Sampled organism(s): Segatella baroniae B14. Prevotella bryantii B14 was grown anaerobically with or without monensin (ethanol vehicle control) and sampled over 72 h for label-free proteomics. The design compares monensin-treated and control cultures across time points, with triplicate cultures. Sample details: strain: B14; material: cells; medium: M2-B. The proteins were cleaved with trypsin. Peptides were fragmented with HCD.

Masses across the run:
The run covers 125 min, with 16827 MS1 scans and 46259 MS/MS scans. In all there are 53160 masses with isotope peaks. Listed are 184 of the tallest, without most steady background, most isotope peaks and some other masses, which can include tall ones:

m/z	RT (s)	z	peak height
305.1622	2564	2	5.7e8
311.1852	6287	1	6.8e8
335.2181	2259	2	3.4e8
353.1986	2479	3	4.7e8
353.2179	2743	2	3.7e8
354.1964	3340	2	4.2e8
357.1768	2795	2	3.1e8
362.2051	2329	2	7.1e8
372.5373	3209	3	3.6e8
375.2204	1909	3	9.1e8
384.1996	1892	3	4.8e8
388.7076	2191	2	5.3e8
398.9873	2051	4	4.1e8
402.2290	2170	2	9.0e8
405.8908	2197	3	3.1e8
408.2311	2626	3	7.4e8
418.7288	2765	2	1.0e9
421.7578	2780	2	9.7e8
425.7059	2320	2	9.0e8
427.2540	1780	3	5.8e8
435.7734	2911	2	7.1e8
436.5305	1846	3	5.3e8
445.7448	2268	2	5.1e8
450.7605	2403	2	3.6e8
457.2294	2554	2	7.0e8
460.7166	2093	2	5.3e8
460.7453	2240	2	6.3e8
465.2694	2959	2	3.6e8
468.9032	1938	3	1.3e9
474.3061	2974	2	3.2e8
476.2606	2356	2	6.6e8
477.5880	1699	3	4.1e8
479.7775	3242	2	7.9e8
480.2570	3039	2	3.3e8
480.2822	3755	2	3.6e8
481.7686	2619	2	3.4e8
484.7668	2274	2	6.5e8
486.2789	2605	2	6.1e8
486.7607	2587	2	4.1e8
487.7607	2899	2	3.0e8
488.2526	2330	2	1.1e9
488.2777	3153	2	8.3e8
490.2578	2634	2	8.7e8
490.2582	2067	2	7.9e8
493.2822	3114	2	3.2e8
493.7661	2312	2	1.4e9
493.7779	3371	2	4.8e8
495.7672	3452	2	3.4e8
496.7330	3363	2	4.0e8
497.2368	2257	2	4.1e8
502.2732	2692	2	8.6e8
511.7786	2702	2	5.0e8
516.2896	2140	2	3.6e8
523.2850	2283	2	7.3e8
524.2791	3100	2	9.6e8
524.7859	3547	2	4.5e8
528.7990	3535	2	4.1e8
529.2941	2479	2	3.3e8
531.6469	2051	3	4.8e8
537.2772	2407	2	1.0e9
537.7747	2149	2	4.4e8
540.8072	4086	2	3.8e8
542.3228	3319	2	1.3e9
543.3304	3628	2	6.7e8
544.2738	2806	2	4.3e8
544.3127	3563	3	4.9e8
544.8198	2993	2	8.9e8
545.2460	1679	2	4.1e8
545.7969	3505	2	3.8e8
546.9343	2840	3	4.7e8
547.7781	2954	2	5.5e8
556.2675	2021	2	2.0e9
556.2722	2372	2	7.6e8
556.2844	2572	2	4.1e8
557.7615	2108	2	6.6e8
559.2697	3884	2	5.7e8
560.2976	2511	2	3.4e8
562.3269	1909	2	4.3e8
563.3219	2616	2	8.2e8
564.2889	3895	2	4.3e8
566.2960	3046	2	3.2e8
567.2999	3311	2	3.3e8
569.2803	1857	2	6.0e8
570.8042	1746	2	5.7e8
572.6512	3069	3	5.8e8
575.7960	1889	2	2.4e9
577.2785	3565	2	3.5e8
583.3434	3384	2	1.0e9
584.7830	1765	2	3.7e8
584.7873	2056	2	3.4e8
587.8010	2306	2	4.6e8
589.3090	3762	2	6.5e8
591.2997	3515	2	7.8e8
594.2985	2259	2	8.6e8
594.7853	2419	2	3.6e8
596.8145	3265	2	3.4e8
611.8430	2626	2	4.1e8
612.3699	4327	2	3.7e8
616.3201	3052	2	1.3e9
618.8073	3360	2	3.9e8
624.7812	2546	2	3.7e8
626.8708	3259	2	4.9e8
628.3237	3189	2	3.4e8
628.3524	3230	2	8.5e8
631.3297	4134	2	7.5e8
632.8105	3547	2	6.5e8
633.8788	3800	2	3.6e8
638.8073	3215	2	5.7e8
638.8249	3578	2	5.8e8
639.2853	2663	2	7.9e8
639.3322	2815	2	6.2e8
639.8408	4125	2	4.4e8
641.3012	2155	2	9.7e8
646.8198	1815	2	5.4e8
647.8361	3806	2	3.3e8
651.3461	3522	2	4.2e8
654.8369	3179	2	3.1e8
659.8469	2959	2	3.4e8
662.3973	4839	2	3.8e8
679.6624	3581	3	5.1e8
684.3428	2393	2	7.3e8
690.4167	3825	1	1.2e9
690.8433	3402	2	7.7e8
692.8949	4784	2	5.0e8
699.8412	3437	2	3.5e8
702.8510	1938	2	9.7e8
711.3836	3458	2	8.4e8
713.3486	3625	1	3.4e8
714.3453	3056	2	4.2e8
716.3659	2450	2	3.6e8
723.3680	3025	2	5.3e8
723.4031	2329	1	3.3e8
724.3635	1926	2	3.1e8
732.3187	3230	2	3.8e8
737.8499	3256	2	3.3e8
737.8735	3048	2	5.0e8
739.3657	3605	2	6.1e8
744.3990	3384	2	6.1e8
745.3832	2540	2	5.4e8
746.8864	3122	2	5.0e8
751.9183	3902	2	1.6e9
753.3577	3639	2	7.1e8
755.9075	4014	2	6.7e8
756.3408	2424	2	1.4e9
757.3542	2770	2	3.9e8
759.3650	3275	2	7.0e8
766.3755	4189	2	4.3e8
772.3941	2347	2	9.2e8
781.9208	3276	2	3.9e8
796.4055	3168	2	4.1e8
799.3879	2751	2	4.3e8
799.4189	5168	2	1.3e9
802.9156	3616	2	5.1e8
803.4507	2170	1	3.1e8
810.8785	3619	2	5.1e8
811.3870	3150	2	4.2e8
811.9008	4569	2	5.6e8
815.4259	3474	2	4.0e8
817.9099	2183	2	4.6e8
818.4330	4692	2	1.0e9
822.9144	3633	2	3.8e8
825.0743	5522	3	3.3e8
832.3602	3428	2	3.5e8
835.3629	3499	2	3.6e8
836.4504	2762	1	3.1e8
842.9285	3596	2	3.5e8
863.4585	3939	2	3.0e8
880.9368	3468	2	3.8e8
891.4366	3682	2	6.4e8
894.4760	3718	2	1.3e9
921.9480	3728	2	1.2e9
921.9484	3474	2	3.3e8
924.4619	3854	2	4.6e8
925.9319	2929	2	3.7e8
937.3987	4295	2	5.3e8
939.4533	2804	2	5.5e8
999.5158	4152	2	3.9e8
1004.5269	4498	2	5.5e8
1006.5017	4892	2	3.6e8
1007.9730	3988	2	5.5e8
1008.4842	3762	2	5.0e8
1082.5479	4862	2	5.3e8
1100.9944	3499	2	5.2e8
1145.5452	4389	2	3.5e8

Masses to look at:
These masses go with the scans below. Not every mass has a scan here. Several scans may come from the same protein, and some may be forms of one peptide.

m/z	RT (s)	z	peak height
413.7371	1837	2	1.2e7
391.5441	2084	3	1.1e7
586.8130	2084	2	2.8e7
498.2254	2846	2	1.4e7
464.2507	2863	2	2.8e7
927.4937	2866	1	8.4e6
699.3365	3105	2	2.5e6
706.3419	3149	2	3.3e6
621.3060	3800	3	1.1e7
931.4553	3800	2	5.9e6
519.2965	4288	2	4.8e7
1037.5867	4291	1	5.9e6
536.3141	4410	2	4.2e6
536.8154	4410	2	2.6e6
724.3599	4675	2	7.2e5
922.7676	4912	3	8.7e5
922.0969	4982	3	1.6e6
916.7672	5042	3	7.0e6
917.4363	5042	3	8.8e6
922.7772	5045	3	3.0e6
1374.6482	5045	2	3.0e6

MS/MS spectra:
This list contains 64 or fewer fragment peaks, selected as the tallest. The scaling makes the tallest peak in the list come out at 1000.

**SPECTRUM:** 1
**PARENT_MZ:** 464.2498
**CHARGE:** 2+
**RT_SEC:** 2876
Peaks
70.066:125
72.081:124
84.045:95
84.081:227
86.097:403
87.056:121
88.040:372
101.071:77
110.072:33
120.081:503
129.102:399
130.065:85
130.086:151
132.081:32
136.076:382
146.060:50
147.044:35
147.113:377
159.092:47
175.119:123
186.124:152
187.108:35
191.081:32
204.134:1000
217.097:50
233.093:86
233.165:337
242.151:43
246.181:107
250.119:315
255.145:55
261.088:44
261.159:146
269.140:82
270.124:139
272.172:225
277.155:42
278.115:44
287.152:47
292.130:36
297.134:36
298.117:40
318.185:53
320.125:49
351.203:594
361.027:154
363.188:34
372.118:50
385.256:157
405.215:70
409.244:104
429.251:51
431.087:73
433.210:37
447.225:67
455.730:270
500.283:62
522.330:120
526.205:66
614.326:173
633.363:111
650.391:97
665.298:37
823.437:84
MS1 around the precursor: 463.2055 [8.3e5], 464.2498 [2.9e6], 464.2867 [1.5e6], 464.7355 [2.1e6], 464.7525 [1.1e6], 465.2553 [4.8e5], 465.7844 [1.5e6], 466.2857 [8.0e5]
Marked peaks: 147.113 (y1+ +K) | 246.181 (y2+ +V) | 409.244 (y3+ +Y) | 522.330 (y4+ +L) | 650.391 (y5+ +Q) | 278.115 (b2+ +NY) | 129.102 (y1-H2O+) | 130.086 (y1-NH3+) | 633.363 (y5-NH3+) | 261.088 (b2-NH3+) | 665.298 (b5-NH3+) | 87.056 (a1+) | 250.119 (a2+) | 405.215 (internal-YQL) | 72.081 (imm. V) | 84.045 (imm. Q-NH3) | 84.081 (imm. K-NH3) | 86.097 (imm. L/I) | 101.071 (imm. Q) | 136.076 (imm. Y)
Matches:
1) NYQLYVK - almost certain

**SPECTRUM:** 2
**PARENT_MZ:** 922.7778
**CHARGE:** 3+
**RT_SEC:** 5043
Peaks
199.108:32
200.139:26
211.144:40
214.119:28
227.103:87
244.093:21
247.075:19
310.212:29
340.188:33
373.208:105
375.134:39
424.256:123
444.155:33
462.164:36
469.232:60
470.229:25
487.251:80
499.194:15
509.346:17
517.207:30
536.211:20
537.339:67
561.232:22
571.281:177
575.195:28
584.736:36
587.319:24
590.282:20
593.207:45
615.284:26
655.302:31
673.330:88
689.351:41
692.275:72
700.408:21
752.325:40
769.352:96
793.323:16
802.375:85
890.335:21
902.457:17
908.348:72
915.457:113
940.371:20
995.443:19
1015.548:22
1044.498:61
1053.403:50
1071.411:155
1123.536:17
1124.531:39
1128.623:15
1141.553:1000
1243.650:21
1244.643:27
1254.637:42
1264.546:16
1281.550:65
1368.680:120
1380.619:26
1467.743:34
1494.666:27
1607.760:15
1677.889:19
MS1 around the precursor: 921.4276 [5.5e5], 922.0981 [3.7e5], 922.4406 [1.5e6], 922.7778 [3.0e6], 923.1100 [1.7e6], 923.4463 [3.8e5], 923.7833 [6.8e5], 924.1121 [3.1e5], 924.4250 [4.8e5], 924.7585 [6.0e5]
Marked peaks: 373.208 (y3+ +PEK) | 487.251 (y4+ +N) | 673.330 (y5+ +W) | 802.375 (y6+ +E) | 915.457 (y7+ +I) | 1044.498 (y8+ +E) | 1141.553 (y9+ +P) | 571.281 (y9++) | 1254.637 (y10+ +I) | 1368.680 (y11+ +N) | 1467.743 (y12+ +V) | 247.075 (b2+ +MD) | 375.134 (b3+ +Q) | 462.164 (b4+ +S) | 593.207 (b5+ +M) | 692.275 (b6+ +V) | 793.323 (b7+ +T) | 908.348 (b8+ +D) | 1071.411 (b9+ +Y) | 470.229 (y4-NH3+) | 1123.536 (y9-H2O+) | 1124.531 (y9-NH3+) | 444.155 (b4-H2O+) | 575.195 (b5-H2O+) | 890.335 (b8-H2O+) | 1053.403 (b9-H2O+) | 199.108 (internal-PE-CO) | 211.144 (internal-IP) | 214.119 (internal-VN) | 227.103 (internal-PE) | 244.093 (internal-DQ) | 340.188 (internal-IPE) | 424.256 (internal-VNIP) | 469.232 (internal-PEIE) | 769.352 (internal-PEIEWN)
Matches:
1) MDQSMVTDYP(ox)LVNIPEIEWNPEK isolated at M+2 - highly likely

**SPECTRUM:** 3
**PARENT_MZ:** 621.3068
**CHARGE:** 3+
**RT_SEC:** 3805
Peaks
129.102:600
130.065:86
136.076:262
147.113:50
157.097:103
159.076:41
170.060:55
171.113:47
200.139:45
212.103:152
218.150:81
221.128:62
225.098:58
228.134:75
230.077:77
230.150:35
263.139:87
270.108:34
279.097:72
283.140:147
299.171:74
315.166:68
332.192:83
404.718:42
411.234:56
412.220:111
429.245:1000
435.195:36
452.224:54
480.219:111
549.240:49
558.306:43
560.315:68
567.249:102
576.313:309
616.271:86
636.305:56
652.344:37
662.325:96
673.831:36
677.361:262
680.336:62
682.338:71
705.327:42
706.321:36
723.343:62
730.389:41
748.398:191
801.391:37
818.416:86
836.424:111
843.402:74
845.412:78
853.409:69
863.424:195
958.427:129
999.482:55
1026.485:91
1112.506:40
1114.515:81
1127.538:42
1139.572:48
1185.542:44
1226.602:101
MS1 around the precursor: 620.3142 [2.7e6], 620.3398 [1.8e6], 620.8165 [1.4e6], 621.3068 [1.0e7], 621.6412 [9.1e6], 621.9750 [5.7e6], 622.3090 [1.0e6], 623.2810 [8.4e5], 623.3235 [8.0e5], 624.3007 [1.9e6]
Marked peaks: 147.113 (y1+ +K) | 218.150 (y2+ +A) | 332.192 (y3+ +N) | 429.245 (y4+ +P) | 576.313 (y5+ +F) | 677.361 (y6+ +T) | 748.398 (y7+ +A) | 863.424 (y8+ +D) | 1026.485 (y9+ +Y) | 1139.572 (y10+ +L) | 1226.602 (y11+ +S) | 682.338 (y12++ +H) | 853.409 (y15++ +DNI) | 157.097 (b2+ +GV) | 636.305 (b6+) | 723.343 (b7+ +S) | 836.424 (b8+ +L) | 999.482 (b9+ +Y) | 1114.515 (b10+ +D) | 1185.542 (b11+ +A) | 200.139 (y2-H2O+) | 315.166 (y3-NH3+) | 411.234 (y4-H2O+) | 412.220 (y4-NH3+) | 730.389 (y7-H2O+) | 845.412 (y8-H2O+) | 705.327 (b7-H2O+) | 706.321 (b7-NH3+) | 818.416 (b8-H2O+) | 129.102 (a2+) | 212.103 (internal-PN) | 225.098 (internal-HS) | 228.134 (internal-NI) | 230.077 (internal-DN) | 279.097 (internal-YD) | 283.140 (internal-PNA) | 452.224 (internal-NIHS) | 480.219 (internal-DNIH) | 136.076 (imm. Y)
Matches:
1) GVDNIHSLYDATFPNAK - almost certain

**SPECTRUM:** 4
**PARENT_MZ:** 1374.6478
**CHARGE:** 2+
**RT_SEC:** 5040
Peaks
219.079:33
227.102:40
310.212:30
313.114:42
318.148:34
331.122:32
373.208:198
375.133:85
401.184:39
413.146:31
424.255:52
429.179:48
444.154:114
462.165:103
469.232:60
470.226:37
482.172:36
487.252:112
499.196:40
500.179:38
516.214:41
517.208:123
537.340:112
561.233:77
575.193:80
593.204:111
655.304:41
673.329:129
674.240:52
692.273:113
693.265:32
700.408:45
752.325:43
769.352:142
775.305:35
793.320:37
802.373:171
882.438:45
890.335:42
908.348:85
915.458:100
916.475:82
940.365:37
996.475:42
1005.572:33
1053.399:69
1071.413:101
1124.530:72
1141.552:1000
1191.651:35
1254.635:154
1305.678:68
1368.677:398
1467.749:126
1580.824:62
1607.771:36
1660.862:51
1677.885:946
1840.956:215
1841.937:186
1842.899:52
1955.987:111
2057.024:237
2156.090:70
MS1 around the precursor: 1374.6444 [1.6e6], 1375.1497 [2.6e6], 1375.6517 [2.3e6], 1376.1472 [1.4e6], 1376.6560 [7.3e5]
Marked peaks: 373.208 (y3+ +PEK) | 487.252 (y4+ +N) | 673.329 (y5+ +W) | 802.373 (y6+ +E) | 915.458 (y7+ +I) | 1141.552 (y9+ +PE) | 1254.635 (y10+ +I) | 1368.677 (y11+ +N) | 1467.749 (y12+ +V) | 1580.824 (y13+ +L) | 1677.885 (y14+ +P) | 1840.956 (y15+ +Y) | 1955.987 (y16+ +D) | 2057.024 (y17+ +T) | 2156.090 (y18+ +V) | 375.133 (b3+ +MDQ) | 462.165 (b4+ +S) | 593.204 (b5+ +M) | 692.273 (b6+ +V) | 793.320 (b7+ +T) | 908.348 (b8+ +D) | 1071.413 (b9+ +Y) | 470.226 (y4-NH3+) | 1124.530 (y9-NH3+) | 1660.862 (y14-NH3+) | 444.154 (b4-H2O+) | 575.193 (b5-H2O+) | 775.305 (b7-H2O+) | 890.335 (b8-H2O+) | 1053.399 (b9-H2O+) | 219.079 (a2+) | 227.102 (internal-PE) | 310.212 (internal-PLV) | 313.114 (internal-DQS-H2O) | 318.148 (internal-SMV) | 331.122 (internal-DQS) | 424.255 (internal-PLVN) | 469.232 (internal-PEIE) | 537.340 (internal-PLVNI) | 655.304 (internal-PEIEW) | 769.352 (internal-PEIEWN)
Matches:
1) MDQSMVTDYPLVNIPEIEWNPEK - almost certain

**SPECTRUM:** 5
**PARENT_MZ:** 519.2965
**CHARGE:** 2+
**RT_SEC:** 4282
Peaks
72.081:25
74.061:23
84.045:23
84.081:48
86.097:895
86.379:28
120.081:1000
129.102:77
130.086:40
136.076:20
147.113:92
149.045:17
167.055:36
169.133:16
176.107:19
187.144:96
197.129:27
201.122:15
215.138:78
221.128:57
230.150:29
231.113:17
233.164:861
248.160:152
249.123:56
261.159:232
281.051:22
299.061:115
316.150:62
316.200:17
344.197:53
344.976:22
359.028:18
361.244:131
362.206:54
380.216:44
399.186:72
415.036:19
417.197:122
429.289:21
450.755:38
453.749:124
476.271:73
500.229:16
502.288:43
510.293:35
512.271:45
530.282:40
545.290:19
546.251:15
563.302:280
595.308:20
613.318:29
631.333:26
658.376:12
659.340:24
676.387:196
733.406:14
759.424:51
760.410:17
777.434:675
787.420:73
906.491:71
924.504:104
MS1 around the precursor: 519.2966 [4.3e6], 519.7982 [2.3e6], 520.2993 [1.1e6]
Marked peaks: 147.113 (y1+ +K) | 248.160 (y2+ +T) | 361.244 (y3+ +L) | 476.271 (y4+ +D) | 563.302 (y5+ +S) | 676.387 (y6+ +L) | 777.434 (y7+ +T) | 924.504 (y8+ +F) | 261.159 (b2+ +LF) | 362.206 (b3+ +T) | 129.102 (y1-H2O+) | 130.086 (y1-NH3+) | 230.150 (y2-H2O+) | 545.290 (y5-H2O+) | 658.376 (y6-H2O+) | 759.424 (y7-H2O+) | 760.410 (y7-NH3+) | 380.216 (y7-H2O++) | 906.491 (y8-H2O+) | 453.749 (y8-H2O++) | 344.197 (b3-H2O+) | 659.340 (b6-H2O+) | 233.164 (a2+) | 510.293 (p-H2O++) | 187.144 (internal-TL-CO) | 197.129 (internal-TL-H2O) | 201.122 (internal-LS) | 215.138 (internal-TL) | 221.128 (internal-FT-CO) | 231.113 (internal-FT-H2O) | 249.123 (internal-FT) | 316.150 (internal-LSD) | 417.197 (internal-TLSD) | 74.061 (imm. T) | 84.081 (imm. K-NH3) | 86.097 (imm. L/I) | 120.081 (imm. F)
Matches:
1) LFTLSDLTK - almost certain

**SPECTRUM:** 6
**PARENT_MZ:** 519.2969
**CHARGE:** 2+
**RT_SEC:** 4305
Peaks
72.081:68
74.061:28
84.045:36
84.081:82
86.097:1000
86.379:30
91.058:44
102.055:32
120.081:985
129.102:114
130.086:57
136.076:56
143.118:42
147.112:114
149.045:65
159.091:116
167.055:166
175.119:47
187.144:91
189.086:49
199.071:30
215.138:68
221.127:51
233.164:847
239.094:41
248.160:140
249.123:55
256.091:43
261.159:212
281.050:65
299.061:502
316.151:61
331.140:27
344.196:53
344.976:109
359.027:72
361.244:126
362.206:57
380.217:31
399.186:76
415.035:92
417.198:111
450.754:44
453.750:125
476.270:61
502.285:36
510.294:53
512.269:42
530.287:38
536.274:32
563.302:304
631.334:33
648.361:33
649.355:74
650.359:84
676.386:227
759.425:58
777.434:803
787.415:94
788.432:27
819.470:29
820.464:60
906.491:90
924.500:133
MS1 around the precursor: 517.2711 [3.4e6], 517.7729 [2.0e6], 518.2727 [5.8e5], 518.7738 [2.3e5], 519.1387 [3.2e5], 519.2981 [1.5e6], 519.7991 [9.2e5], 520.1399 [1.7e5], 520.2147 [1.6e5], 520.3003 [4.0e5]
The same precursor as scan 5 and at about the same time. Shared peaks include that scan's y1+, y2+, y3+, y4+, y5+, y6+, y7+ and y8+.
Marked peaks: 147.112 (y1+ +K) | 248.160 (y2+ +T) | 361.244 (y3+ +L) | 476.270 (y4+ +D) | 563.302 (y5+ +S) | 676.386 (y6+ +L) | 777.434 (y7+ +T) | 924.500 (y8+ +F) | 261.159 (b2+ +LF) | 362.206 (b3+ +T) | 129.102 (y1-H2O+) | 130.086 (y1-NH3+) | 759.425 (y7-H2O+) | 380.217 (y7-H2O++) | 906.491 (y8-H2O+) | 453.750 (y8-H2O++) | 344.196 (b3-H2O+) | 233.164 (a2+) | 510.294 (p-H2O++) | 187.144 (internal-TL-CO) | 215.138 (internal-TL) | 221.127 (internal-FT-CO) | 249.123 (internal-FT) | 316.151 (internal-LSD) | 417.198 (internal-TLSD) | 74.061 (imm. T) | 84.081 (imm. K-NH3) | 86.097 (imm. L/I) | 120.081 (imm. F)
Matches:
1) LFTLSDLTK - almost certain

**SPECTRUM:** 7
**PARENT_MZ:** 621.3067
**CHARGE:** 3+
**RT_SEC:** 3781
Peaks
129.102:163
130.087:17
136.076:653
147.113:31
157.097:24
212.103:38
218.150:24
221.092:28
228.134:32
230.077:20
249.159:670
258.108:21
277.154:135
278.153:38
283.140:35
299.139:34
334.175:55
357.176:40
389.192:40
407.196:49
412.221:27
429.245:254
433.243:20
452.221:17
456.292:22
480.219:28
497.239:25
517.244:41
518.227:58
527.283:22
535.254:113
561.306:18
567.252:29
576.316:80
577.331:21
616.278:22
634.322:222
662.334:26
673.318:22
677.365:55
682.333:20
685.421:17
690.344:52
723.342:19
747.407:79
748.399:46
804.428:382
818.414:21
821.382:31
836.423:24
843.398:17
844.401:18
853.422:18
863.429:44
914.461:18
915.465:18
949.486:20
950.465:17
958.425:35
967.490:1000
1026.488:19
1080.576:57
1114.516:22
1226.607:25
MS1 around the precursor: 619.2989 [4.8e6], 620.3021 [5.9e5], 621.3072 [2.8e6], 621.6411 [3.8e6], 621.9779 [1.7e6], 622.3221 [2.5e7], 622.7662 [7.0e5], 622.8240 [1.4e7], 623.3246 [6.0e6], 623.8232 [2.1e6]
The same precursor as scan 3 and at about the same time. The peaks in common include scan 3's y5+, y6+, y7+, y8+, y9+, y11+, y12++ and y15++.
Marked peaks: 147.113 (y1+ +K) | 218.150 (y2+ +A) | 429.245 (y4+ +PN) | 576.316 (y5+ +F) | 677.365 (y6+ +T) | 748.399 (y7+ +A) | 863.429 (y8+ +D) | 1026.488 (y9+ +Y) | 1226.607 (y11+ +SL) | 682.333 (y12++ +H) | 853.422 (y15++ +DNI) | 157.097 (b2+ +GV) | 723.342 (b7+) | 836.423 (b8+ +L) | 1114.516 (b10+ +YD) | 130.087 (y1-NH3+) | 412.221 (y4-NH3+) | 844.401 (y15-H2O++) | 818.414 (b8-H2O+) | 129.102 (a2+) | 283.140 (internal-PNA) | 452.221 (internal-NIHS) | 480.219 (internal-DNIH) | 136.076 (imm. Y)
Matches:
1) GVDNIHSLYDATFPNAK - almost certain

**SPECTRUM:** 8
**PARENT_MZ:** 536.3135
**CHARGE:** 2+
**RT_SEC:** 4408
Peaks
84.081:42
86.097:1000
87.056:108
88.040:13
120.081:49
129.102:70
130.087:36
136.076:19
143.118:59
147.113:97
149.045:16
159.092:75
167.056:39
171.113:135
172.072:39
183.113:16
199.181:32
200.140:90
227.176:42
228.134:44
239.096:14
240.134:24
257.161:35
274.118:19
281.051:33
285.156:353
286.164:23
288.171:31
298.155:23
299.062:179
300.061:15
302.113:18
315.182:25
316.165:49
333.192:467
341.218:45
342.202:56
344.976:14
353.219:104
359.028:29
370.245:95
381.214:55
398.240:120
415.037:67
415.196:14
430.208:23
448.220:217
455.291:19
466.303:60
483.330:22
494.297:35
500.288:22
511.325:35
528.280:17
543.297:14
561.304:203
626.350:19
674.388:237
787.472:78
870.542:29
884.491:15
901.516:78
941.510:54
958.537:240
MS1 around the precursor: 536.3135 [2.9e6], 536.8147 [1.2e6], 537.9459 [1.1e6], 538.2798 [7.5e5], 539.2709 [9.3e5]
Marked peaks: 147.113 (y1+ +K) | 333.192 (y2+ +W) | 448.220 (y3+ +D) | 561.304 (y4+ +I) | 674.388 (y5+ +L) | 787.472 (y6+ +L) | 901.516 (y7+ +N) | 958.537 (y8+ +G) | 171.113 (b2+ +IG) | 285.156 (b3+ +N) | 398.240 (b4+ +L) | 511.325 (b5+ +L) | 129.102 (y1-H2O+) | 130.087 (y1-NH3+) | 315.182 (y2-H2O+) | 316.165 (y2-NH3+) | 430.208 (y3-H2O+) | 543.297 (y4-H2O+) | 884.491 (y7-NH3+) | 941.510 (y8-NH3+) | 381.214 (b4-NH3+) | 494.297 (b5-NH3+) | 143.118 (a2+) | 257.161 (a3+) | 370.245 (a4+) | 483.330 (a5+) | 172.072 (internal-GN) | 199.181 (internal-LL-CO) | 200.140 (internal-NL-CO) | 227.176 (internal-LL) | 228.134 (internal-NL) | 274.118 (internal-DW-CO) | 302.113 (internal-DW) | 341.218 (internal-NLL) | 342.202 (internal-LID) | 415.196 (internal-IDW) | 528.280 (internal-LIDW) | 84.081 (imm. K-NH3) | 86.097 (imm. L/I) | 87.056 (imm. N) | 88.040 (imm. D) | 159.092 (imm. W)
Matches:
1) IGNLLIDWK - almost certain

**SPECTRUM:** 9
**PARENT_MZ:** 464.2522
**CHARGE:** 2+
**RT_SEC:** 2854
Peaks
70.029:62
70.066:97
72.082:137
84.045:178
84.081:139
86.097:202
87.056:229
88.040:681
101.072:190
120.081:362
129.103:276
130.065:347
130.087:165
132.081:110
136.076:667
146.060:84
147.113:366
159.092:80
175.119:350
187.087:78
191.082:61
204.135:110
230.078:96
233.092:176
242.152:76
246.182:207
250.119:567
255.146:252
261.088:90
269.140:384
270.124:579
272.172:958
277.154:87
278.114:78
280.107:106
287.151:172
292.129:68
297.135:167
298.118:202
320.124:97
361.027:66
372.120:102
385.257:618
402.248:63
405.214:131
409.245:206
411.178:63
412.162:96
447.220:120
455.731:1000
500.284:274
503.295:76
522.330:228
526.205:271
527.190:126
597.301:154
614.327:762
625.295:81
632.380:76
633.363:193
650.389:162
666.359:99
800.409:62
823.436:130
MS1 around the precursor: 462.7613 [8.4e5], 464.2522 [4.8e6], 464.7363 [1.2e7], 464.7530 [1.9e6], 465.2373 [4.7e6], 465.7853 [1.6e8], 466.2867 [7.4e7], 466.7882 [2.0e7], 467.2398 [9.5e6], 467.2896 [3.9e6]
The same precursor as scan 1 and at about the same time. Recurring here: scan 1's b2+, y1+, y2+, y3+, y4+ and y5+.
Marked peaks: 147.113 (y1+ +K) | 246.182 (y2+ +V) | 409.245 (y3+ +Y) | 522.330 (y4+ +L) | 650.389 (y5+ +Q) | 278.114 (b2+ +NY) | 129.103 (y1-H2O+) | 130.087 (y1-NH3+) | 633.363 (y5-NH3+) | 261.088 (b2-NH3+) | 87.056 (a1+) | 250.119 (a2+) | 405.214 (internal-YQL) | 72.082 (imm. V) | 84.045 (imm. Q-NH3) | 84.081 (imm. K-NH3) | 86.097 (imm. L/I) | 101.072 (imm. Q) | 136.076 (imm. Y)
Matches:
1) NYQLYVK - almost certain
Further peaks fit a co-eluting peptide: QWNDIPR [z=2] - 175.119 (y1+) | 272.172 (y2+) | 385.257 (y3+) | 500.284 (y4+) | 614.327 (y5+) | 800.409 (y6+)

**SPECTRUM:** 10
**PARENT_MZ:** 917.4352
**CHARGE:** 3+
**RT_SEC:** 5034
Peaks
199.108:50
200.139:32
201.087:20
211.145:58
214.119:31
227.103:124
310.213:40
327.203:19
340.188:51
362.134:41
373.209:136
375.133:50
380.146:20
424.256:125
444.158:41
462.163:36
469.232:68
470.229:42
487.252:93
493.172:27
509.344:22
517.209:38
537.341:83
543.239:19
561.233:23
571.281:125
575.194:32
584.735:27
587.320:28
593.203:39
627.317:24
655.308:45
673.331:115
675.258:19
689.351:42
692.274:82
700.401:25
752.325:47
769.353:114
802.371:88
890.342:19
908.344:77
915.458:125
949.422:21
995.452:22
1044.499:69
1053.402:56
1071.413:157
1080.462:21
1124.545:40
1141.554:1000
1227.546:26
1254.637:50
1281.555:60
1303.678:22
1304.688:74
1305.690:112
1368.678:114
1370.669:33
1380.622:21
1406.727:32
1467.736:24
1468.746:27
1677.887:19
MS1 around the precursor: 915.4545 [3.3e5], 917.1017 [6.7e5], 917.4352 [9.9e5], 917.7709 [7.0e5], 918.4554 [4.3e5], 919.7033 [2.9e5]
Marked peaks: 373.209 (y3+ +PEK) | 487.252 (y4+ +N) | 673.331 (y5+ +W) | 802.371 (y6+ +E) | 915.458 (y7+ +I) | 1044.499 (y8+ +E) | 1141.554 (y9+ +P) | 571.281 (y9++) | 1254.637 (y10+ +I) | 1368.678 (y11+ +N) | 1677.887 (y14+ +PLV) | 375.133 (b3+ +MDQ) | 462.163 (b4+ +S) | 593.203 (b5+ +M) | 692.274 (b6+ +V) | 908.344 (b8+ +TD) | 1071.413 (b9+ +Y) | 1281.555 (b11+ +PL) | 1380.622 (b12+ +V) | 470.229 (y4-NH3+) | 444.158 (b4-H2O+) | 575.194 (b5-H2O+) | 890.342 (b8-H2O+) | 1053.402 (b9-H2O+) | 199.108 (internal-PE-CO) | 211.145 (internal-PL) | 214.119 (internal-VN) | 227.103 (internal-PE) | 310.213 (internal-PLV) | 327.203 (internal-LVN) | 340.188 (internal-IPE) | 362.134 (internal-TDY-H2O) | 380.146 (internal-TDY) | 424.256 (internal-PLVN) | 469.232 (internal-PEIE) | 537.341 (internal-PLVNI) | 655.308 (internal-PEIEW) | 769.353 (internal-PEIEWN)
Matches:
1) MDQSMVTDYPLVNIPEIEWNPEK isolated at M+2 - almost certain

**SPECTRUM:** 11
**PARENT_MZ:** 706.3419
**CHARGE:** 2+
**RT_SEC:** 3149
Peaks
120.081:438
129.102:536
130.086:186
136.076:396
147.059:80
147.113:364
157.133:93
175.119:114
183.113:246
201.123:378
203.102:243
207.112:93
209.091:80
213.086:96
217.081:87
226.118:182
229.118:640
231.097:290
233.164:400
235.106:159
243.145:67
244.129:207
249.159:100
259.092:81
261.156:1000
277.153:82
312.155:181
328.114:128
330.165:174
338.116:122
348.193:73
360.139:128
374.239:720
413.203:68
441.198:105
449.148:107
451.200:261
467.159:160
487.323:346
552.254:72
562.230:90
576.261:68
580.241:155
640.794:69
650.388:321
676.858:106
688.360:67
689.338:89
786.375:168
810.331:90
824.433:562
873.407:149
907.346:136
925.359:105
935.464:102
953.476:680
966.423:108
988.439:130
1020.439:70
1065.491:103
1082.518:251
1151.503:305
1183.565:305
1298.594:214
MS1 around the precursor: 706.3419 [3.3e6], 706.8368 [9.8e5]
Marked peaks: 147.113 (y1+ +K) | 261.156 (y2+ +N) | 374.239 (y3+ +I) | 487.323 (y4+ +I) | 650.388 (y5+ +Y) | 824.433 (y6+ +C(pam)) | 953.476 (y7+ +E) | 1082.518 (y8+ +E) | 1183.565 (y9+ +T) | 1298.594 (y10+ +D) | 229.118 (b2+ +LD) | 330.165 (b3+ +T) | 925.359 (b7+) | 129.102 (y1-H2O+) | 130.086 (y1-NH3+) | 243.145 (y2-H2O+) | 244.129 (y2-NH3+) | 935.464 (y7-H2O+) | 1065.491 (y8-NH3+) | 640.794 (y10-H2O++) | 312.155 (b3-H2O+) | 441.198 (b4-H2O+) | 907.346 (b7-H2O+) | 1020.439 (b8-H2O+) | 201.123 (a2+) | 203.102 (internal-TE-CO) | 213.086 (internal-TE-H2O) | 217.081 (internal-DT) | 231.097 (internal-TE) | 249.159 (internal-YI-CO) | 259.092 (internal-EE) | 277.153 (internal-YI) | 338.116 (internal-C(pam)Y) | 360.139 (internal-TEE) | 449.148 (internal-EC(pam)Y-H2O) | 451.200 (internal-C(pam)YI) | 467.159 (internal-EC(pam)Y) | 580.241 (internal-EC(pam)YI) | 136.076 (imm. Y)
Matches:
1) LDTEEC(pam)YIINK - highly likely

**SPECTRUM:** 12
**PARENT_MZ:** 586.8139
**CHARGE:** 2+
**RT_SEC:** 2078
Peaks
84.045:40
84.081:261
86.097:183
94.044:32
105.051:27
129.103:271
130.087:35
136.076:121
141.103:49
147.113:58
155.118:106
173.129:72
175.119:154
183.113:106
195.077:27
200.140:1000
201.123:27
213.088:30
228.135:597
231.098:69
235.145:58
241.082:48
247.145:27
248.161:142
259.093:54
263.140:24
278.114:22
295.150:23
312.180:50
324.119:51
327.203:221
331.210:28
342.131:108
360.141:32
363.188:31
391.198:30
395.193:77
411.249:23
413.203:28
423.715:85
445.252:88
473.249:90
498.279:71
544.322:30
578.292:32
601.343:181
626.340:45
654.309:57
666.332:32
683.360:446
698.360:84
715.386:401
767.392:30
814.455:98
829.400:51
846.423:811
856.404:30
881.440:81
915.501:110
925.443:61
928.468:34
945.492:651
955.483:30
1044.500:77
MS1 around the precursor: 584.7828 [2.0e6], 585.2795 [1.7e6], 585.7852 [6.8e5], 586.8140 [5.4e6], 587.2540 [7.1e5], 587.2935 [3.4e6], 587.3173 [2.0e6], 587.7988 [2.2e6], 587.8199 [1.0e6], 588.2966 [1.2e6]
Marked peaks: 175.119 (y1+ +R) | 312.180 (y2+ +H) | 411.249 (y3+ +V) | 498.279 (y4+ +S) | 626.340 (y5+ +Q) | 683.360 (y6+ +G) | 846.423 (y7+ +Y) | 423.715 (y7++) | 945.492 (y8+ +V) | 473.249 (y8++) | 228.135 (b2+ +NI) | 327.203 (b3+ +V) | 295.150 (y2-NH3+) | 666.332 (y6-NH3+) | 829.400 (y7-NH3+) | 928.468 (y8-NH3+) | 200.140 (a2+) | 235.145 (internal-VY-CO) | 263.140 (internal-VY) | 84.045 (imm. Q-NH3) | 86.097 (imm. L/I) | 136.076 (imm. Y)
Matches:
1) NIVYGQSVHR - almost certain
Further peaks fit a co-eluting peptide: EETVNGVNGVR [z=2] - 259.093 (b2+) | 331.210 (y3+) | 360.141 (b3+) | 445.252 (y4+) | 544.322 (y5+) | 601.343 (y6+) | 715.386 (y7+) | 814.455 (y8+) | 915.501 (y9+)

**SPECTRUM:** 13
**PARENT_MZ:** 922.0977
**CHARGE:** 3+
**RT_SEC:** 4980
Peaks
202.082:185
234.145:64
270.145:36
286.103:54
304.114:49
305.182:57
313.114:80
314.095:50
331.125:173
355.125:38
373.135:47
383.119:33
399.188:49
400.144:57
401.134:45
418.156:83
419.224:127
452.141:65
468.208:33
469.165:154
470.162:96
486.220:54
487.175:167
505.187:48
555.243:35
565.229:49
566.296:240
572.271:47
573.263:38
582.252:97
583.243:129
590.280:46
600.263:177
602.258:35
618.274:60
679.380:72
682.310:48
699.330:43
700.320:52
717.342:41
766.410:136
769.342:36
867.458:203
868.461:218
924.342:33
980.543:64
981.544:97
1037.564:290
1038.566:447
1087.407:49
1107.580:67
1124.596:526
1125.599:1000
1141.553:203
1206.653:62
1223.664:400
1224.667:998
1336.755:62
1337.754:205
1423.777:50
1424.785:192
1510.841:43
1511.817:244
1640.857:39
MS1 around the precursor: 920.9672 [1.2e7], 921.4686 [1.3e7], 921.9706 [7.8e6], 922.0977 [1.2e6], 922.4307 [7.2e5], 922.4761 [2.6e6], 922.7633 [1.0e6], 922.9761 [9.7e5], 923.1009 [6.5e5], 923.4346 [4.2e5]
Compared with scan 4, the neutral mass is about 15.99 Da heavier. Shared peaks include that scan's y9+. Shifted by that mass: scan 4's b8+ to 924.342, b9+ to 1087.407.
Marked peaks: 1141.553 (y9+) | 924.342 (b8+) | 1087.407 (b9+ +Y)
Matches:
1) MDQSM(ox)VTDYPLVNIPEIEWNPEK - about even
2) M(ox)DQSMVTDYPLVNIPEIEWNPEK - less likely
Positional isomers that this scan does not fully resolve.
Further peaks fit a co-eluting peptide: NSESSIVSGLTSIFNASK [z=2] - 202.082 (b2+) | 234.145 (y2+) | 305.182 (y3+) | 331.125 (b3+) | 418.156 (b4+) | 419.224 (y4+) | 505.187 (b5+) | 566.296 (y5+) | 618.274 (b6+) | 679.380 (y6+) | 717.342 (b7+) | 766.410 (y7+) | 867.458 (y8+) | 980.543 (y9+) | 1037.564 (y10+) | 1124.596 (y11+) | 1223.664 (y12+) | 1336.755 (y13+) | 1423.777 (y14+)

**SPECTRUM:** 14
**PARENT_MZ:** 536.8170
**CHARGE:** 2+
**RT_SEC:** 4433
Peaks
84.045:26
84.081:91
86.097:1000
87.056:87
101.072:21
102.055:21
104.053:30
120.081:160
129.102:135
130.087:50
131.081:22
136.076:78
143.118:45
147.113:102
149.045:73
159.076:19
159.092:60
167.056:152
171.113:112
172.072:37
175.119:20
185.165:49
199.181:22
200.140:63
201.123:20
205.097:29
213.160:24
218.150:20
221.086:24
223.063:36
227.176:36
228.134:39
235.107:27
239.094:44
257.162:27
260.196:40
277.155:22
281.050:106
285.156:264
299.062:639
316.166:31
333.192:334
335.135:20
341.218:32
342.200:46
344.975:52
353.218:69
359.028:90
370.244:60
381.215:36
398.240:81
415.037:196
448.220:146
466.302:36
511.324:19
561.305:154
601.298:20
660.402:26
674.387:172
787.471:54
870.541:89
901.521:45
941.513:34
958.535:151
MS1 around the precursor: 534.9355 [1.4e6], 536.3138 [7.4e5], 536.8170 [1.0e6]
Marked peaks: 147.113 (y1+ +K) | 333.192 (y2+ +W) | 448.220 (y3+ +D) | 561.305 (y4+ +I) | 674.387 (y5+ +L) | 787.471 (y6+ +L) | 901.521 (y7+ +N) | 958.535 (y8+ +G) | 171.113 (b2+ +IG) | 285.156 (b3+ +N) | 398.240 (b4+ +L) | 511.324 (b5+ +L) | 129.102 (y1-H2O+) | 130.087 (y1-NH3+) | 316.166 (y2-NH3+) | 941.513 (y8-NH3+) | 381.215 (b4-NH3+) | 143.118 (a2+) | 257.162 (a3+) | 370.244 (a4+) | 172.072 (internal-GN) | 199.181 (internal-LL-CO) | 200.140 (internal-NL-CO) | 227.176 (internal-LL) | 228.134 (internal-NL) | 341.218 (internal-NLL) | 342.200 (internal-LID) | 84.081 (imm. K-NH3) | 86.097 (imm. L/I) | 87.056 (imm. N) | 159.092 (imm. W)
Matches:
1) IGNLLIDWK isolated at M+1 - almost certain

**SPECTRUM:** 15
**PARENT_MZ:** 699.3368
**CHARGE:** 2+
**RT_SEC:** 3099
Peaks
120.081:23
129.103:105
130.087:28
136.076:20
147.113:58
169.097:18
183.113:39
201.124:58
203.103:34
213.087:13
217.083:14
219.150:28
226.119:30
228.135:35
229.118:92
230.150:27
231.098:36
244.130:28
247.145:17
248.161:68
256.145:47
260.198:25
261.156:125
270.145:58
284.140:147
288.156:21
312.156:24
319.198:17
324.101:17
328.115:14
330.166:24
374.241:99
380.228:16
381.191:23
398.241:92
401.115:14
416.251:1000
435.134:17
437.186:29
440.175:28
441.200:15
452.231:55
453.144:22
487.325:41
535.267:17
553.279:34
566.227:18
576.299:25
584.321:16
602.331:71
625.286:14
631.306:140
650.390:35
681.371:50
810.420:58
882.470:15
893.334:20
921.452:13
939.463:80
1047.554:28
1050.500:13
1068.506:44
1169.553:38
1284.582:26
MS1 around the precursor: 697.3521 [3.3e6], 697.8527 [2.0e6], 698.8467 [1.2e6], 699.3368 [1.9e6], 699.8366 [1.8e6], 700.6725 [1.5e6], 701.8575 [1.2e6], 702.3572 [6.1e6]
Compared with scan 11, the neutral mass is about 14.01 Da lighter. The peaks in common include that scan's b2+, b3+, y1+, y2+, y3+, y4+ and y5+. Moved by the same mass: that scan's y6+ to 810.420, y7+ to 939.463, y8+ to 1068.506, y9+ to 1169.553, y10+ to 1284.582.
Marked peaks: 147.113 (y1+ +K) | 261.156 (y2+ +N) | 374.241 (y3+ +I) | 487.325 (y4+ +I) | 650.390 (y5+ +Y) | 810.420 (y6+ +C(cam)) | 939.463 (y7+ +E) | 1068.506 (y8+ +E) | 1169.553 (y9+ +T) | 1284.582 (y10+ +D) | 229.118 (b2+ +LD) | 330.166 (b3+ +T) | 129.103 (y1-H2O+) | 130.087 (y1-NH3+) | 244.130 (y2-NH3+) | 921.452 (y7-H2O+) | 1050.500 (y8-H2O+) | 312.156 (b3-H2O+) | 441.200 (b4-H2O+) | 893.334 (b7-H2O+) | 201.124 (a2+) | 435.134 (internal-EC(cam)Y-H2O) | 437.186 (internal-C(cam)YI) | 453.144 (internal-EC(cam)Y) | 566.227 (internal-EC(cam)YI) | 136.076 (imm. Y)
Matches:
1) LDTEEC(cam)YIINK - almost certain

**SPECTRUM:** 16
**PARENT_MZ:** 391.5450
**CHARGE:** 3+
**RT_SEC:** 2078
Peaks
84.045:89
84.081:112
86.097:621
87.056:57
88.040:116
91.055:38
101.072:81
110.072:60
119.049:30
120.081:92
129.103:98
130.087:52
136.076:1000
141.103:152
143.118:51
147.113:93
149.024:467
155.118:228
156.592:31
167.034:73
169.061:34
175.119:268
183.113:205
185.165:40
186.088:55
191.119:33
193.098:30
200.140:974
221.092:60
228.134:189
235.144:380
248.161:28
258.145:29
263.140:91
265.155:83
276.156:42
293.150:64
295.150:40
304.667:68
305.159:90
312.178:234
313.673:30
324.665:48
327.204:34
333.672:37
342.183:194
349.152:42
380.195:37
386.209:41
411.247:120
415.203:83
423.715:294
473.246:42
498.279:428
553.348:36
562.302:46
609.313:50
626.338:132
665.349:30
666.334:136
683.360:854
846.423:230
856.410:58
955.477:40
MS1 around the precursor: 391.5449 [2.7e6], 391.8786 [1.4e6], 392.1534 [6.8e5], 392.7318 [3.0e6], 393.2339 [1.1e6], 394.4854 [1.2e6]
Same neutral mass as scan 12, in a different charge state and at about the same time. The peaks in common include scan 12's y2+, y3+, y4+, y5+, y6+, y7+, y7++ and y8++.
Marked peaks: 175.119 (y1+ +R) | 312.178 (y2+ +H) | 156.592 (y2++) | 411.247 (y3+ +V) | 498.279 (y4+ +S) | 626.338 (y5+ +Q) | 313.673 (y5++) | 683.360 (y6+ +G) | 342.183 (y6++) | 846.423 (y7+ +Y) | 423.715 (y7++) | 473.246 (y8++ +V) | 228.134 (b2+ +NI) | 327.204 (b3+ +V) | 295.150 (y2-NH3+) | 609.313 (y5-NH3+) | 304.667 (y5-H2O++) | 305.159 (y5-NH3++) | 665.349 (y6-H2O+) | 666.334 (y6-NH3+) | 333.672 (y6-NH3++) | 415.203 (y7-NH3++) | 87.056 (a1+) | 200.140 (a2+) | 186.088 (internal-GQ) | 193.098 (internal-YG-CO) | 221.092 (internal-YG) | 235.144 (internal-VY-CO) | 263.140 (internal-VY) | 349.152 (internal-YGQ) | 84.045 (imm. Q-NH3) | 86.097 (imm. L/I) | 101.072 (imm. Q) | 110.072 (imm. H) | 136.076 (imm. Y)
Matches:
1) NIVYGQSVHR - almost certain

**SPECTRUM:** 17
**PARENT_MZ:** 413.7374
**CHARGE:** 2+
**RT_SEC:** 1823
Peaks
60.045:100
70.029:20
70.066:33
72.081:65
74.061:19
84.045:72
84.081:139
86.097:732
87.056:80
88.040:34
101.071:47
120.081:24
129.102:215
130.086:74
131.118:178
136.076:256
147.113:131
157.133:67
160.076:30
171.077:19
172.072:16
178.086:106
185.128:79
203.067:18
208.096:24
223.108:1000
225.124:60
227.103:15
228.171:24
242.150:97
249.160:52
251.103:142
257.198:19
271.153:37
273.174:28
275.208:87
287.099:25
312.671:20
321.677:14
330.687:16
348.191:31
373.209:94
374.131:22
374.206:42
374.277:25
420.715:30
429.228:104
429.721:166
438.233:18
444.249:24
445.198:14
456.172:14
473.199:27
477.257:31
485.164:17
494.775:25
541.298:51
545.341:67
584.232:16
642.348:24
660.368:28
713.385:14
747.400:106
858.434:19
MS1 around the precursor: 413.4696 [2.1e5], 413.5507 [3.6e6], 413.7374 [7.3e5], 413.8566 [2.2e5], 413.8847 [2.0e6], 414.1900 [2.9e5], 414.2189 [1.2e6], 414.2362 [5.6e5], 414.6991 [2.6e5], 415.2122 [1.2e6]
Marked peaks: 147.113 (y1+ +K) | 373.209 (y3+ +PE) | 444.249 (y4+ +A) | 541.298 (y5+ +P) | 271.153 (y5++) | 642.348 (y6+ +T) | 321.677 (y6++) | 713.385 (y7+ +A) | 185.128 (b2+ +IA) | 129.102 (y1-H2O+) | 130.086 (y1-NH3+) | 312.671 (y6-H2O++) | 348.191 (y7-H2O++) | 157.133 (a2+) | 70.066 (imm. P) | 74.061 (imm. T) | 84.045 (imm. E-H2O) | 84.081 (imm. K-NH3) | 86.097 (imm. L/I)
Matches:
1) IATPAPEK - almost certain
Further peaks fit a co-eluting peptide: SYLQSDGNVKK [z=3] - 251.103 (b2+) | 275.208 (y2+) | 374.277 (y3+) | 545.341 (y5+) | 660.368 (y6+) | 747.400 (y7+)

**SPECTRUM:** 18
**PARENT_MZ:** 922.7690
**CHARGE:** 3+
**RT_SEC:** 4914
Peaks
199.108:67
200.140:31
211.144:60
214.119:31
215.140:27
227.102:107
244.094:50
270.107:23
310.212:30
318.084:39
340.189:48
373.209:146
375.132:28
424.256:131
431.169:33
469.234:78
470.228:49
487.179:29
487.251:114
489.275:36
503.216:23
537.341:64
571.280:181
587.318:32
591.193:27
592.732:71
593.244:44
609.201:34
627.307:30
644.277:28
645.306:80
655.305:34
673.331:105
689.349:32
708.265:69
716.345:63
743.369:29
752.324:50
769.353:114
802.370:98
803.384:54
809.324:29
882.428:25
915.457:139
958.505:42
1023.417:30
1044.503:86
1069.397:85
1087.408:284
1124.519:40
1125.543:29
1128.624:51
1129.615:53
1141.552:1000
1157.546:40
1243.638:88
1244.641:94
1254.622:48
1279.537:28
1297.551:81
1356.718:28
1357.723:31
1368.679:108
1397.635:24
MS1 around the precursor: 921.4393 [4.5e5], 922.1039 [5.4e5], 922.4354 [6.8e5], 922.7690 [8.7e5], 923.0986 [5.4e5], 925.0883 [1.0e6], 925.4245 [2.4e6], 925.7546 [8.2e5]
Marked peaks: 373.209 (y3+ +PEK) | 487.251 (y4+ +N) | 673.331 (y5+ +W) | 802.370 (y6+ +E) | 915.457 (y7+ +I) | 1044.503 (y8+ +E) | 1141.552 (y9+ +P) | 571.280 (y9++) | 1368.679 (y11+ +NI) | 375.132 (b3+ +MDQ) | 609.201 (b5+ +SM(ox)) | 708.265 (b6+ +V) | 809.324 (b7+ +T) | 1087.408 (b9+ +DY) | 1297.551 (b11+ +PL) | 470.228 (y4-NH3+) | 1124.519 (y9-NH3+) | 591.193 (b5-H2O+) | 1069.397 (b9-H2O+) | 1279.537 (b11-H2O+) | 199.108 (internal-PE-CO) | 211.144 (internal-PL) | 214.119 (internal-VN) | 227.102 (internal-PE) | 244.094 (internal-DQ) | 310.212 (internal-PLV) | 340.189 (internal-IPE) | 424.256 (internal-PLVN) | 537.341 (internal-PLVNI) | 655.305 (internal-PEIEW) | 769.353 (internal-PEIEWN)
Matches:
1) MDQSM(ox)VTDYPLVNIPEIEWNPEK isolated at M+2 - highly likely
2) M(ox)DQSMVTDYPLVNIPEIEWNPEK isolated at M+2 - less likely
Positional isomers that this scan does not fully resolve.

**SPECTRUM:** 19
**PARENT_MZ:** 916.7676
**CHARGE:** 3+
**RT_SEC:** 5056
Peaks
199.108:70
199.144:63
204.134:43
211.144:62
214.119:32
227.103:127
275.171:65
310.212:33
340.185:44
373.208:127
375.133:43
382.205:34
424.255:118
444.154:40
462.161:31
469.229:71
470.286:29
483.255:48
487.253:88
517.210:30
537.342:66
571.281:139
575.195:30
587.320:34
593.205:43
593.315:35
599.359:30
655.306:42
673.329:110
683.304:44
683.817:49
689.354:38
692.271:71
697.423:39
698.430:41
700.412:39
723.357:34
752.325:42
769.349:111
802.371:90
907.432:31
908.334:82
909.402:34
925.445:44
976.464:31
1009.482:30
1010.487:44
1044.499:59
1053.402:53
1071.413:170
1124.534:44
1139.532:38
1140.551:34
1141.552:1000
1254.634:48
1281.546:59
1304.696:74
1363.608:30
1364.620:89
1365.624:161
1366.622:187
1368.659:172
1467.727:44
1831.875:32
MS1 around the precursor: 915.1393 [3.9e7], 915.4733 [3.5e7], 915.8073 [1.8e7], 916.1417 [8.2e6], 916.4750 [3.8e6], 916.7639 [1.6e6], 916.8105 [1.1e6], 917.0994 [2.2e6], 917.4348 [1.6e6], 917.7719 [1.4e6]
Same neutral mass as scan 4, in a different charge state and at about the same time. Recurring here: that scan's b6+, b9+, y3+, y4+, y5+, y6+, y9+ and y10+.
Marked peaks: 373.208 (y3+ +PEK) | 487.253 (y4+ +N) | 673.329 (y5+ +W) | 802.371 (y6+ +E) | 1044.499 (y8+ +EI) | 1141.552 (y9+ +P) | 571.281 (y9++) | 1254.634 (y10+ +I) | 375.133 (b3+ +MDQ) | 462.161 (b4+ +S) | 593.205 (b5+ +M) | 692.271 (b6+ +V) | 1071.413 (b9+ +TDY) | 1281.546 (b11+ +PL) | 1124.534 (y9-NH3+) | 444.154 (b4-H2O+) | 575.195 (b5-H2O+) | 1053.402 (b9-H2O+) | 199.108 (internal-PE-CO) | 211.144 (internal-PL) | 214.119 (internal-VN) | 227.103 (internal-PE) | 310.212 (internal-PLV) | 340.185 (internal-IPE) | 424.255 (internal-PLVN) | 469.229 (internal-PEIE) | 537.342 (internal-PLVNI) | 655.306 (internal-PEIEW) | 769.349 (internal-PEIEWN)
Matches:
1) MDQSMVTDYPLVNIPEIEWNPEK - almost certain

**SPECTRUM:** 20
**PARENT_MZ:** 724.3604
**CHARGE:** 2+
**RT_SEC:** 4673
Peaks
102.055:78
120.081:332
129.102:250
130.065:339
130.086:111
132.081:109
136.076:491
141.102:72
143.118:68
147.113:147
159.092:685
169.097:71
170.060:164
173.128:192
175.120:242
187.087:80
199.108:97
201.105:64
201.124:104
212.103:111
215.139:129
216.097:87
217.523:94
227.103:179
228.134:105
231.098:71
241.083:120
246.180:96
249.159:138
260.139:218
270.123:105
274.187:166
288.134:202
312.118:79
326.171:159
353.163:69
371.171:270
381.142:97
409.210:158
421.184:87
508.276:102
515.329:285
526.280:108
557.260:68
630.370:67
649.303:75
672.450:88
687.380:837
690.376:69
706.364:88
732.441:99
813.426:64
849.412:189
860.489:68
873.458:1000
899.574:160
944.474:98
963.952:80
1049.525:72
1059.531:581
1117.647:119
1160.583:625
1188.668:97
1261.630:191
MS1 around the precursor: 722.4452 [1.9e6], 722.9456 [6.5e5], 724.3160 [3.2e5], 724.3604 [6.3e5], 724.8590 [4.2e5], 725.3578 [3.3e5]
Marked peaks: 175.120 (y1+ +R) | 274.187 (y2+ +V) | 515.329 (y4+ +QL) | 687.380 (y6+ +GD) | 873.458 (y7+ +W) | 1059.531 (y8+ +W) | 1160.583 (y9+ +T) | 1261.630 (y10+ +T) | 288.134 (b2+ +WT) | 270.123 (b2-H2O+) | 371.171 (b3-H2O+) | 260.139 (a2+) | 159.092 (imm. W)
Matches:
1) WTTWWGDQLVR - almost certain

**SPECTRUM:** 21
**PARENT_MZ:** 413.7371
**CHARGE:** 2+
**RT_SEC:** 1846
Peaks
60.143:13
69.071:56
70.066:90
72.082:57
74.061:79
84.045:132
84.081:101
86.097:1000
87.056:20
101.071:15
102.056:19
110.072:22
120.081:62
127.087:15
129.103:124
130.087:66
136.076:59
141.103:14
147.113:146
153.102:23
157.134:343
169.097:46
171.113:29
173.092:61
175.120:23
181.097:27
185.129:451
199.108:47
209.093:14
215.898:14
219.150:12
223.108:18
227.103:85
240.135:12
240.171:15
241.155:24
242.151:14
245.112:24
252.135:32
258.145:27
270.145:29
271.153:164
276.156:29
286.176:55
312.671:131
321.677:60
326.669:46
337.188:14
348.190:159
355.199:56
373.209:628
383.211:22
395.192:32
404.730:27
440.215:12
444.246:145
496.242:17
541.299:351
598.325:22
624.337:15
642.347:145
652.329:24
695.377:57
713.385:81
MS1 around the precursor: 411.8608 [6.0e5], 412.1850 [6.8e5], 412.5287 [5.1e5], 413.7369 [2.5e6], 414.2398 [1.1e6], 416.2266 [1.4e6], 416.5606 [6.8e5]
Same precursor as scan 17 and at about the same time. The peaks in common include scan 17's y1+, y3+, y4+, y5+, y5++, y6+, y6++ and y7+.
Marked peaks: 147.113 (y1+ +K) | 276.156 (y2+ +E) | 373.209 (y3+ +P) | 444.246 (y4+ +A) | 541.299 (y5+ +P) | 271.153 (y5++) | 642.347 (y6+ +T) | 321.677 (y6++) | 713.385 (y7+ +A) | 185.129 (b2+ +IA) | 286.176 (b3+ +T) | 129.103 (y1-H2O+) | 130.087 (y1-NH3+) | 258.145 (y2-H2O+) | 355.199 (y3-H2O+) | 624.337 (y6-H2O+) | 312.671 (y6-H2O++) | 695.377 (y7-H2O+) | 348.190 (y7-H2O++) | 157.134 (a2+) | 404.730 (p-H2O++) | 141.103 (internal-PA-CO) | 169.097 (internal-PA) | 171.113 (internal-TP-CO) | 173.092 (internal-AT) | 181.097 (internal-TP-H2O) | 199.108 (internal-TP) | 209.093 (internal-PE-H2O) | 227.103 (internal-PE) | 252.135 (internal-ATP-H2O) | 270.145 (internal-ATP) | 395.192 (internal-PAPE) | 70.066 (imm. P) | 74.061 (imm. T) | 84.045 (imm. E-H2O) | 84.081 (imm. K-NH3) | 86.097 (imm. L/I) | 102.056 (imm. E)
Matches:
1) IATPAPEK - almost certain

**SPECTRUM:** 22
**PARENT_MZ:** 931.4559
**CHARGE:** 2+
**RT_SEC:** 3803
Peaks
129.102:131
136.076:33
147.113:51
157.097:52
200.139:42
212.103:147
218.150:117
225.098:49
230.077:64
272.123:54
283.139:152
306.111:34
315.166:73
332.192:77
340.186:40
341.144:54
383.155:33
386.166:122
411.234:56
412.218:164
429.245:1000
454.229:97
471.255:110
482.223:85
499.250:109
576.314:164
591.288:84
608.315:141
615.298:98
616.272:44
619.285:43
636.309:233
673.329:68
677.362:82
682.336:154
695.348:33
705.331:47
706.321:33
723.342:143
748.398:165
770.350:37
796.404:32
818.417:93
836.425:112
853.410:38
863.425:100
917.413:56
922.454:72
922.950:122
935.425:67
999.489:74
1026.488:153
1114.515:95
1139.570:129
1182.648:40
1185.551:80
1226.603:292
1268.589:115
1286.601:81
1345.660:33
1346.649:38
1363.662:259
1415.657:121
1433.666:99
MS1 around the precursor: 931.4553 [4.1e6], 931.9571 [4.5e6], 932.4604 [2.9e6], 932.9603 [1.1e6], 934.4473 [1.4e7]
Same neutral mass as scan 7, at another charge and at about the same time. Recurring here: scan 7's y5+, y6+, y7+, y8+, y9+, y11+, y12++ and y15++.
Marked peaks: 147.113 (y1+ +K) | 218.150 (y2+ +A) | 332.192 (y3+ +N) | 429.245 (y4+ +P) | 576.314 (y5+ +F) | 677.362 (y6+ +T) | 748.398 (y7+ +A) | 863.425 (y8+ +D) | 1026.488 (y9+ +Y) | 1139.570 (y10+ +L) | 1226.603 (y11+ +S) | 1363.662 (y12+ +H) | 682.336 (y12++) | 853.410 (y15++ +DNI) | 157.097 (b2+ +GV) | 272.123 (b3+ +D) | 386.166 (b4+ +N) | 499.250 (b5+ +I) | 636.309 (b6+ +H) | 723.342 (b7+ +S) | 836.425 (b8+ +L) | 999.489 (b9+ +Y) | 1114.515 (b10+ +D) | 1185.551 (b11+ +A) | 1286.601 (b12+ +T) | 1433.666 (b13+ +F) | 200.139 (y2-H2O+) | 315.166 (y3-NH3+) | 411.234 (y4-H2O+) | 412.218 (y4-NH3+) | 1345.660 (y12-H2O+) | 673.329 (y12-H2O++) | 482.223 (b5-NH3+) | 619.285 (b6-NH3+) | 705.331 (b7-H2O+) | 706.321 (b7-NH3+) | 818.417 (b8-H2O+) | 1268.589 (b12-H2O+) | 1415.657 (b13-H2O+) | 129.102 (a2+) | 471.255 (a5+) | 608.315 (a6+) | 695.348 (a7+) | 922.454 (p-H2O++) | 922.950 (p-NH3++) | 212.103 (internal-PN) | 225.098 (internal-HS) | 230.077 (internal-DN) | 283.139 (internal-PNA) | 136.076 (imm. Y)
Matches:
1) GVDNIHSLYDATFPNAK - almost certain

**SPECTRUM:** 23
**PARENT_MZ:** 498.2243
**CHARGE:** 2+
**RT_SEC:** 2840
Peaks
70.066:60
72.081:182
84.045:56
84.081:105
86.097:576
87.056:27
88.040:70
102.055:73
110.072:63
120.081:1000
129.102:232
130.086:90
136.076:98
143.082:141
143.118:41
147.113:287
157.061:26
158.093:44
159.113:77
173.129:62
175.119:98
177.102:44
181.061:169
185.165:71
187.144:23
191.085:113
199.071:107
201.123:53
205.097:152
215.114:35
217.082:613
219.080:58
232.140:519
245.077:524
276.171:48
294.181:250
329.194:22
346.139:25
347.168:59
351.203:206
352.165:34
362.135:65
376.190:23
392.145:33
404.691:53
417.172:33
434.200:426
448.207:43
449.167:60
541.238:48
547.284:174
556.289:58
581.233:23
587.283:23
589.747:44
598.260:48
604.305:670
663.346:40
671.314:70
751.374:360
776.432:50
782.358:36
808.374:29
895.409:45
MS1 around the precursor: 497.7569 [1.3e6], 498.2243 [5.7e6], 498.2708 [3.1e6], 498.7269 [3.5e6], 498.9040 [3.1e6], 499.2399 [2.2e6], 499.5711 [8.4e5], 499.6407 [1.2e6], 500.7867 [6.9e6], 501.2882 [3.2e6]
Marked peaks: 175.119 (y1+ +R) | 232.140 (y2+ +G) | 347.168 (y3+ +D) | 434.200 (y4+ +S) | 547.284 (y5+ +I) | 604.305 (y6+ +G) | 751.374 (y7+ +F) | 376.190 (y7++) | 245.077 (b2+ +DE) | 392.145 (b3+ +F) | 449.167 (b4+ +G) | 158.093 (y1-NH3+) | 215.114 (y2-NH3+) | 417.172 (y4-NH3+) | 587.283 (y6-NH3+) | 88.040 (a1+) | 217.082 (a2+) | 177.102 (internal-FG-CO) | 205.097 (internal-FG) | 84.045 (imm. E-H2O) | 86.097 (imm. L/I) | 102.055 (imm. E) | 120.081 (imm. F)
Matches:
1) DEFGISDGR - almost certain
Further peaks fit a co-eluting peptide: LSVNGESHDAYFR [z=3] - 201.123 (b2+) | 556.289 (y4+) | 671.314 (y5+) | 808.374 (y6+) | 895.409 (y7+)

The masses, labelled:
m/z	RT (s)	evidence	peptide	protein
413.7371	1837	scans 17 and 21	IATPAPEK	Dipeptidyl peptidase IV (D8DT96)
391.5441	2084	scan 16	NIVYGQSVHR	Dipeptidyl peptidase IV (D8DT96)
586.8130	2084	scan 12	NIVYGQSVHR	Dipeptidyl peptidase IV (D8DT96)
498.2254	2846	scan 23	DEFGISDGR	Dipeptidyl peptidase IV (D8DT96)
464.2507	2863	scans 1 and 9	NYQLYVK	Dipeptidyl peptidase IV (D8DT96)
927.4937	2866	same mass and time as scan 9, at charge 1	NYQLYVK	Dipeptidyl peptidase IV (D8DT96)
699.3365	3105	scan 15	LDTEEC(cam)YIINK	Dipeptidyl peptidase IV (D8DT96)
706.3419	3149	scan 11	LDTEEC(pam)YIINK	Dipeptidyl peptidase IV (D8DT96)
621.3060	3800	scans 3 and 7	GVDNIHSLYDATFPNAK	Dipeptidyl peptidase IV (D8DT96)
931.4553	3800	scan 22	GVDNIHSLYDATFPNAK	Dipeptidyl peptidase IV (D8DT96)
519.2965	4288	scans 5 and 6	LFTLSDLTK	Dipeptidyl peptidase IV (D8DT96)
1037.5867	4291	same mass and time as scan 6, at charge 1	LFTLSDLTK	Dipeptidyl peptidase IV (D8DT96)
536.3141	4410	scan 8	IGNLLIDWK	Dipeptidyl peptidase IV (D8DT96)
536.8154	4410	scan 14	IGNLLIDWK isolated at M+1	Dipeptidyl peptidase IV (D8DT96)
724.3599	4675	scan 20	WTTWWGDQLVR	Dipeptidyl peptidase IV (D8DT96)
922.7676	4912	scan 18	MDQSM(ox)VTDYPLVNIPEIEWNPEK isolated at M+2 (site uncertain)	Dipeptidyl peptidase IV (D8DT96)
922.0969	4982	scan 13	MDQSM(ox)VTDYPLVNIPEIEWNPEK (uncertain)	Dipeptidyl peptidase IV (D8DT96), if the peptide is right
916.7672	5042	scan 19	MDQSMVTDYPLVNIPEIEWNPEK	Dipeptidyl peptidase IV (D8DT96)
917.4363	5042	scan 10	MDQSMVTDYPLVNIPEIEWNPEK isolated at M+2	Dipeptidyl peptidase IV (D8DT96)
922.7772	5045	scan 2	MDQSMVTDYP(ox)LVNIPEIEWNPEK isolated at M+2	Dipeptidyl peptidase IV (D8DT96)
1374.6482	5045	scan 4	MDQSMVTDYPLVNIPEIEWNPEK	Dipeptidyl peptidase IV (D8DT96)

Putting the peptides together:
- Scans 1, 2, 3, 4, 5, 6, 7, 8, 9, 10, 11, 12, 14, 15, 16, 17, 18, 19, 20, 21, 22 and 23: 10 peptides of Dipeptidyl peptidase IV (PBR_2849, D8DT96, Segatella baroniae). These scans cover residues 38-59, 67-75, 78-94, 100-108, 124-130, 146-164, 178-200 and 205-212 of its 697 residues. Scan 13 may belong here too.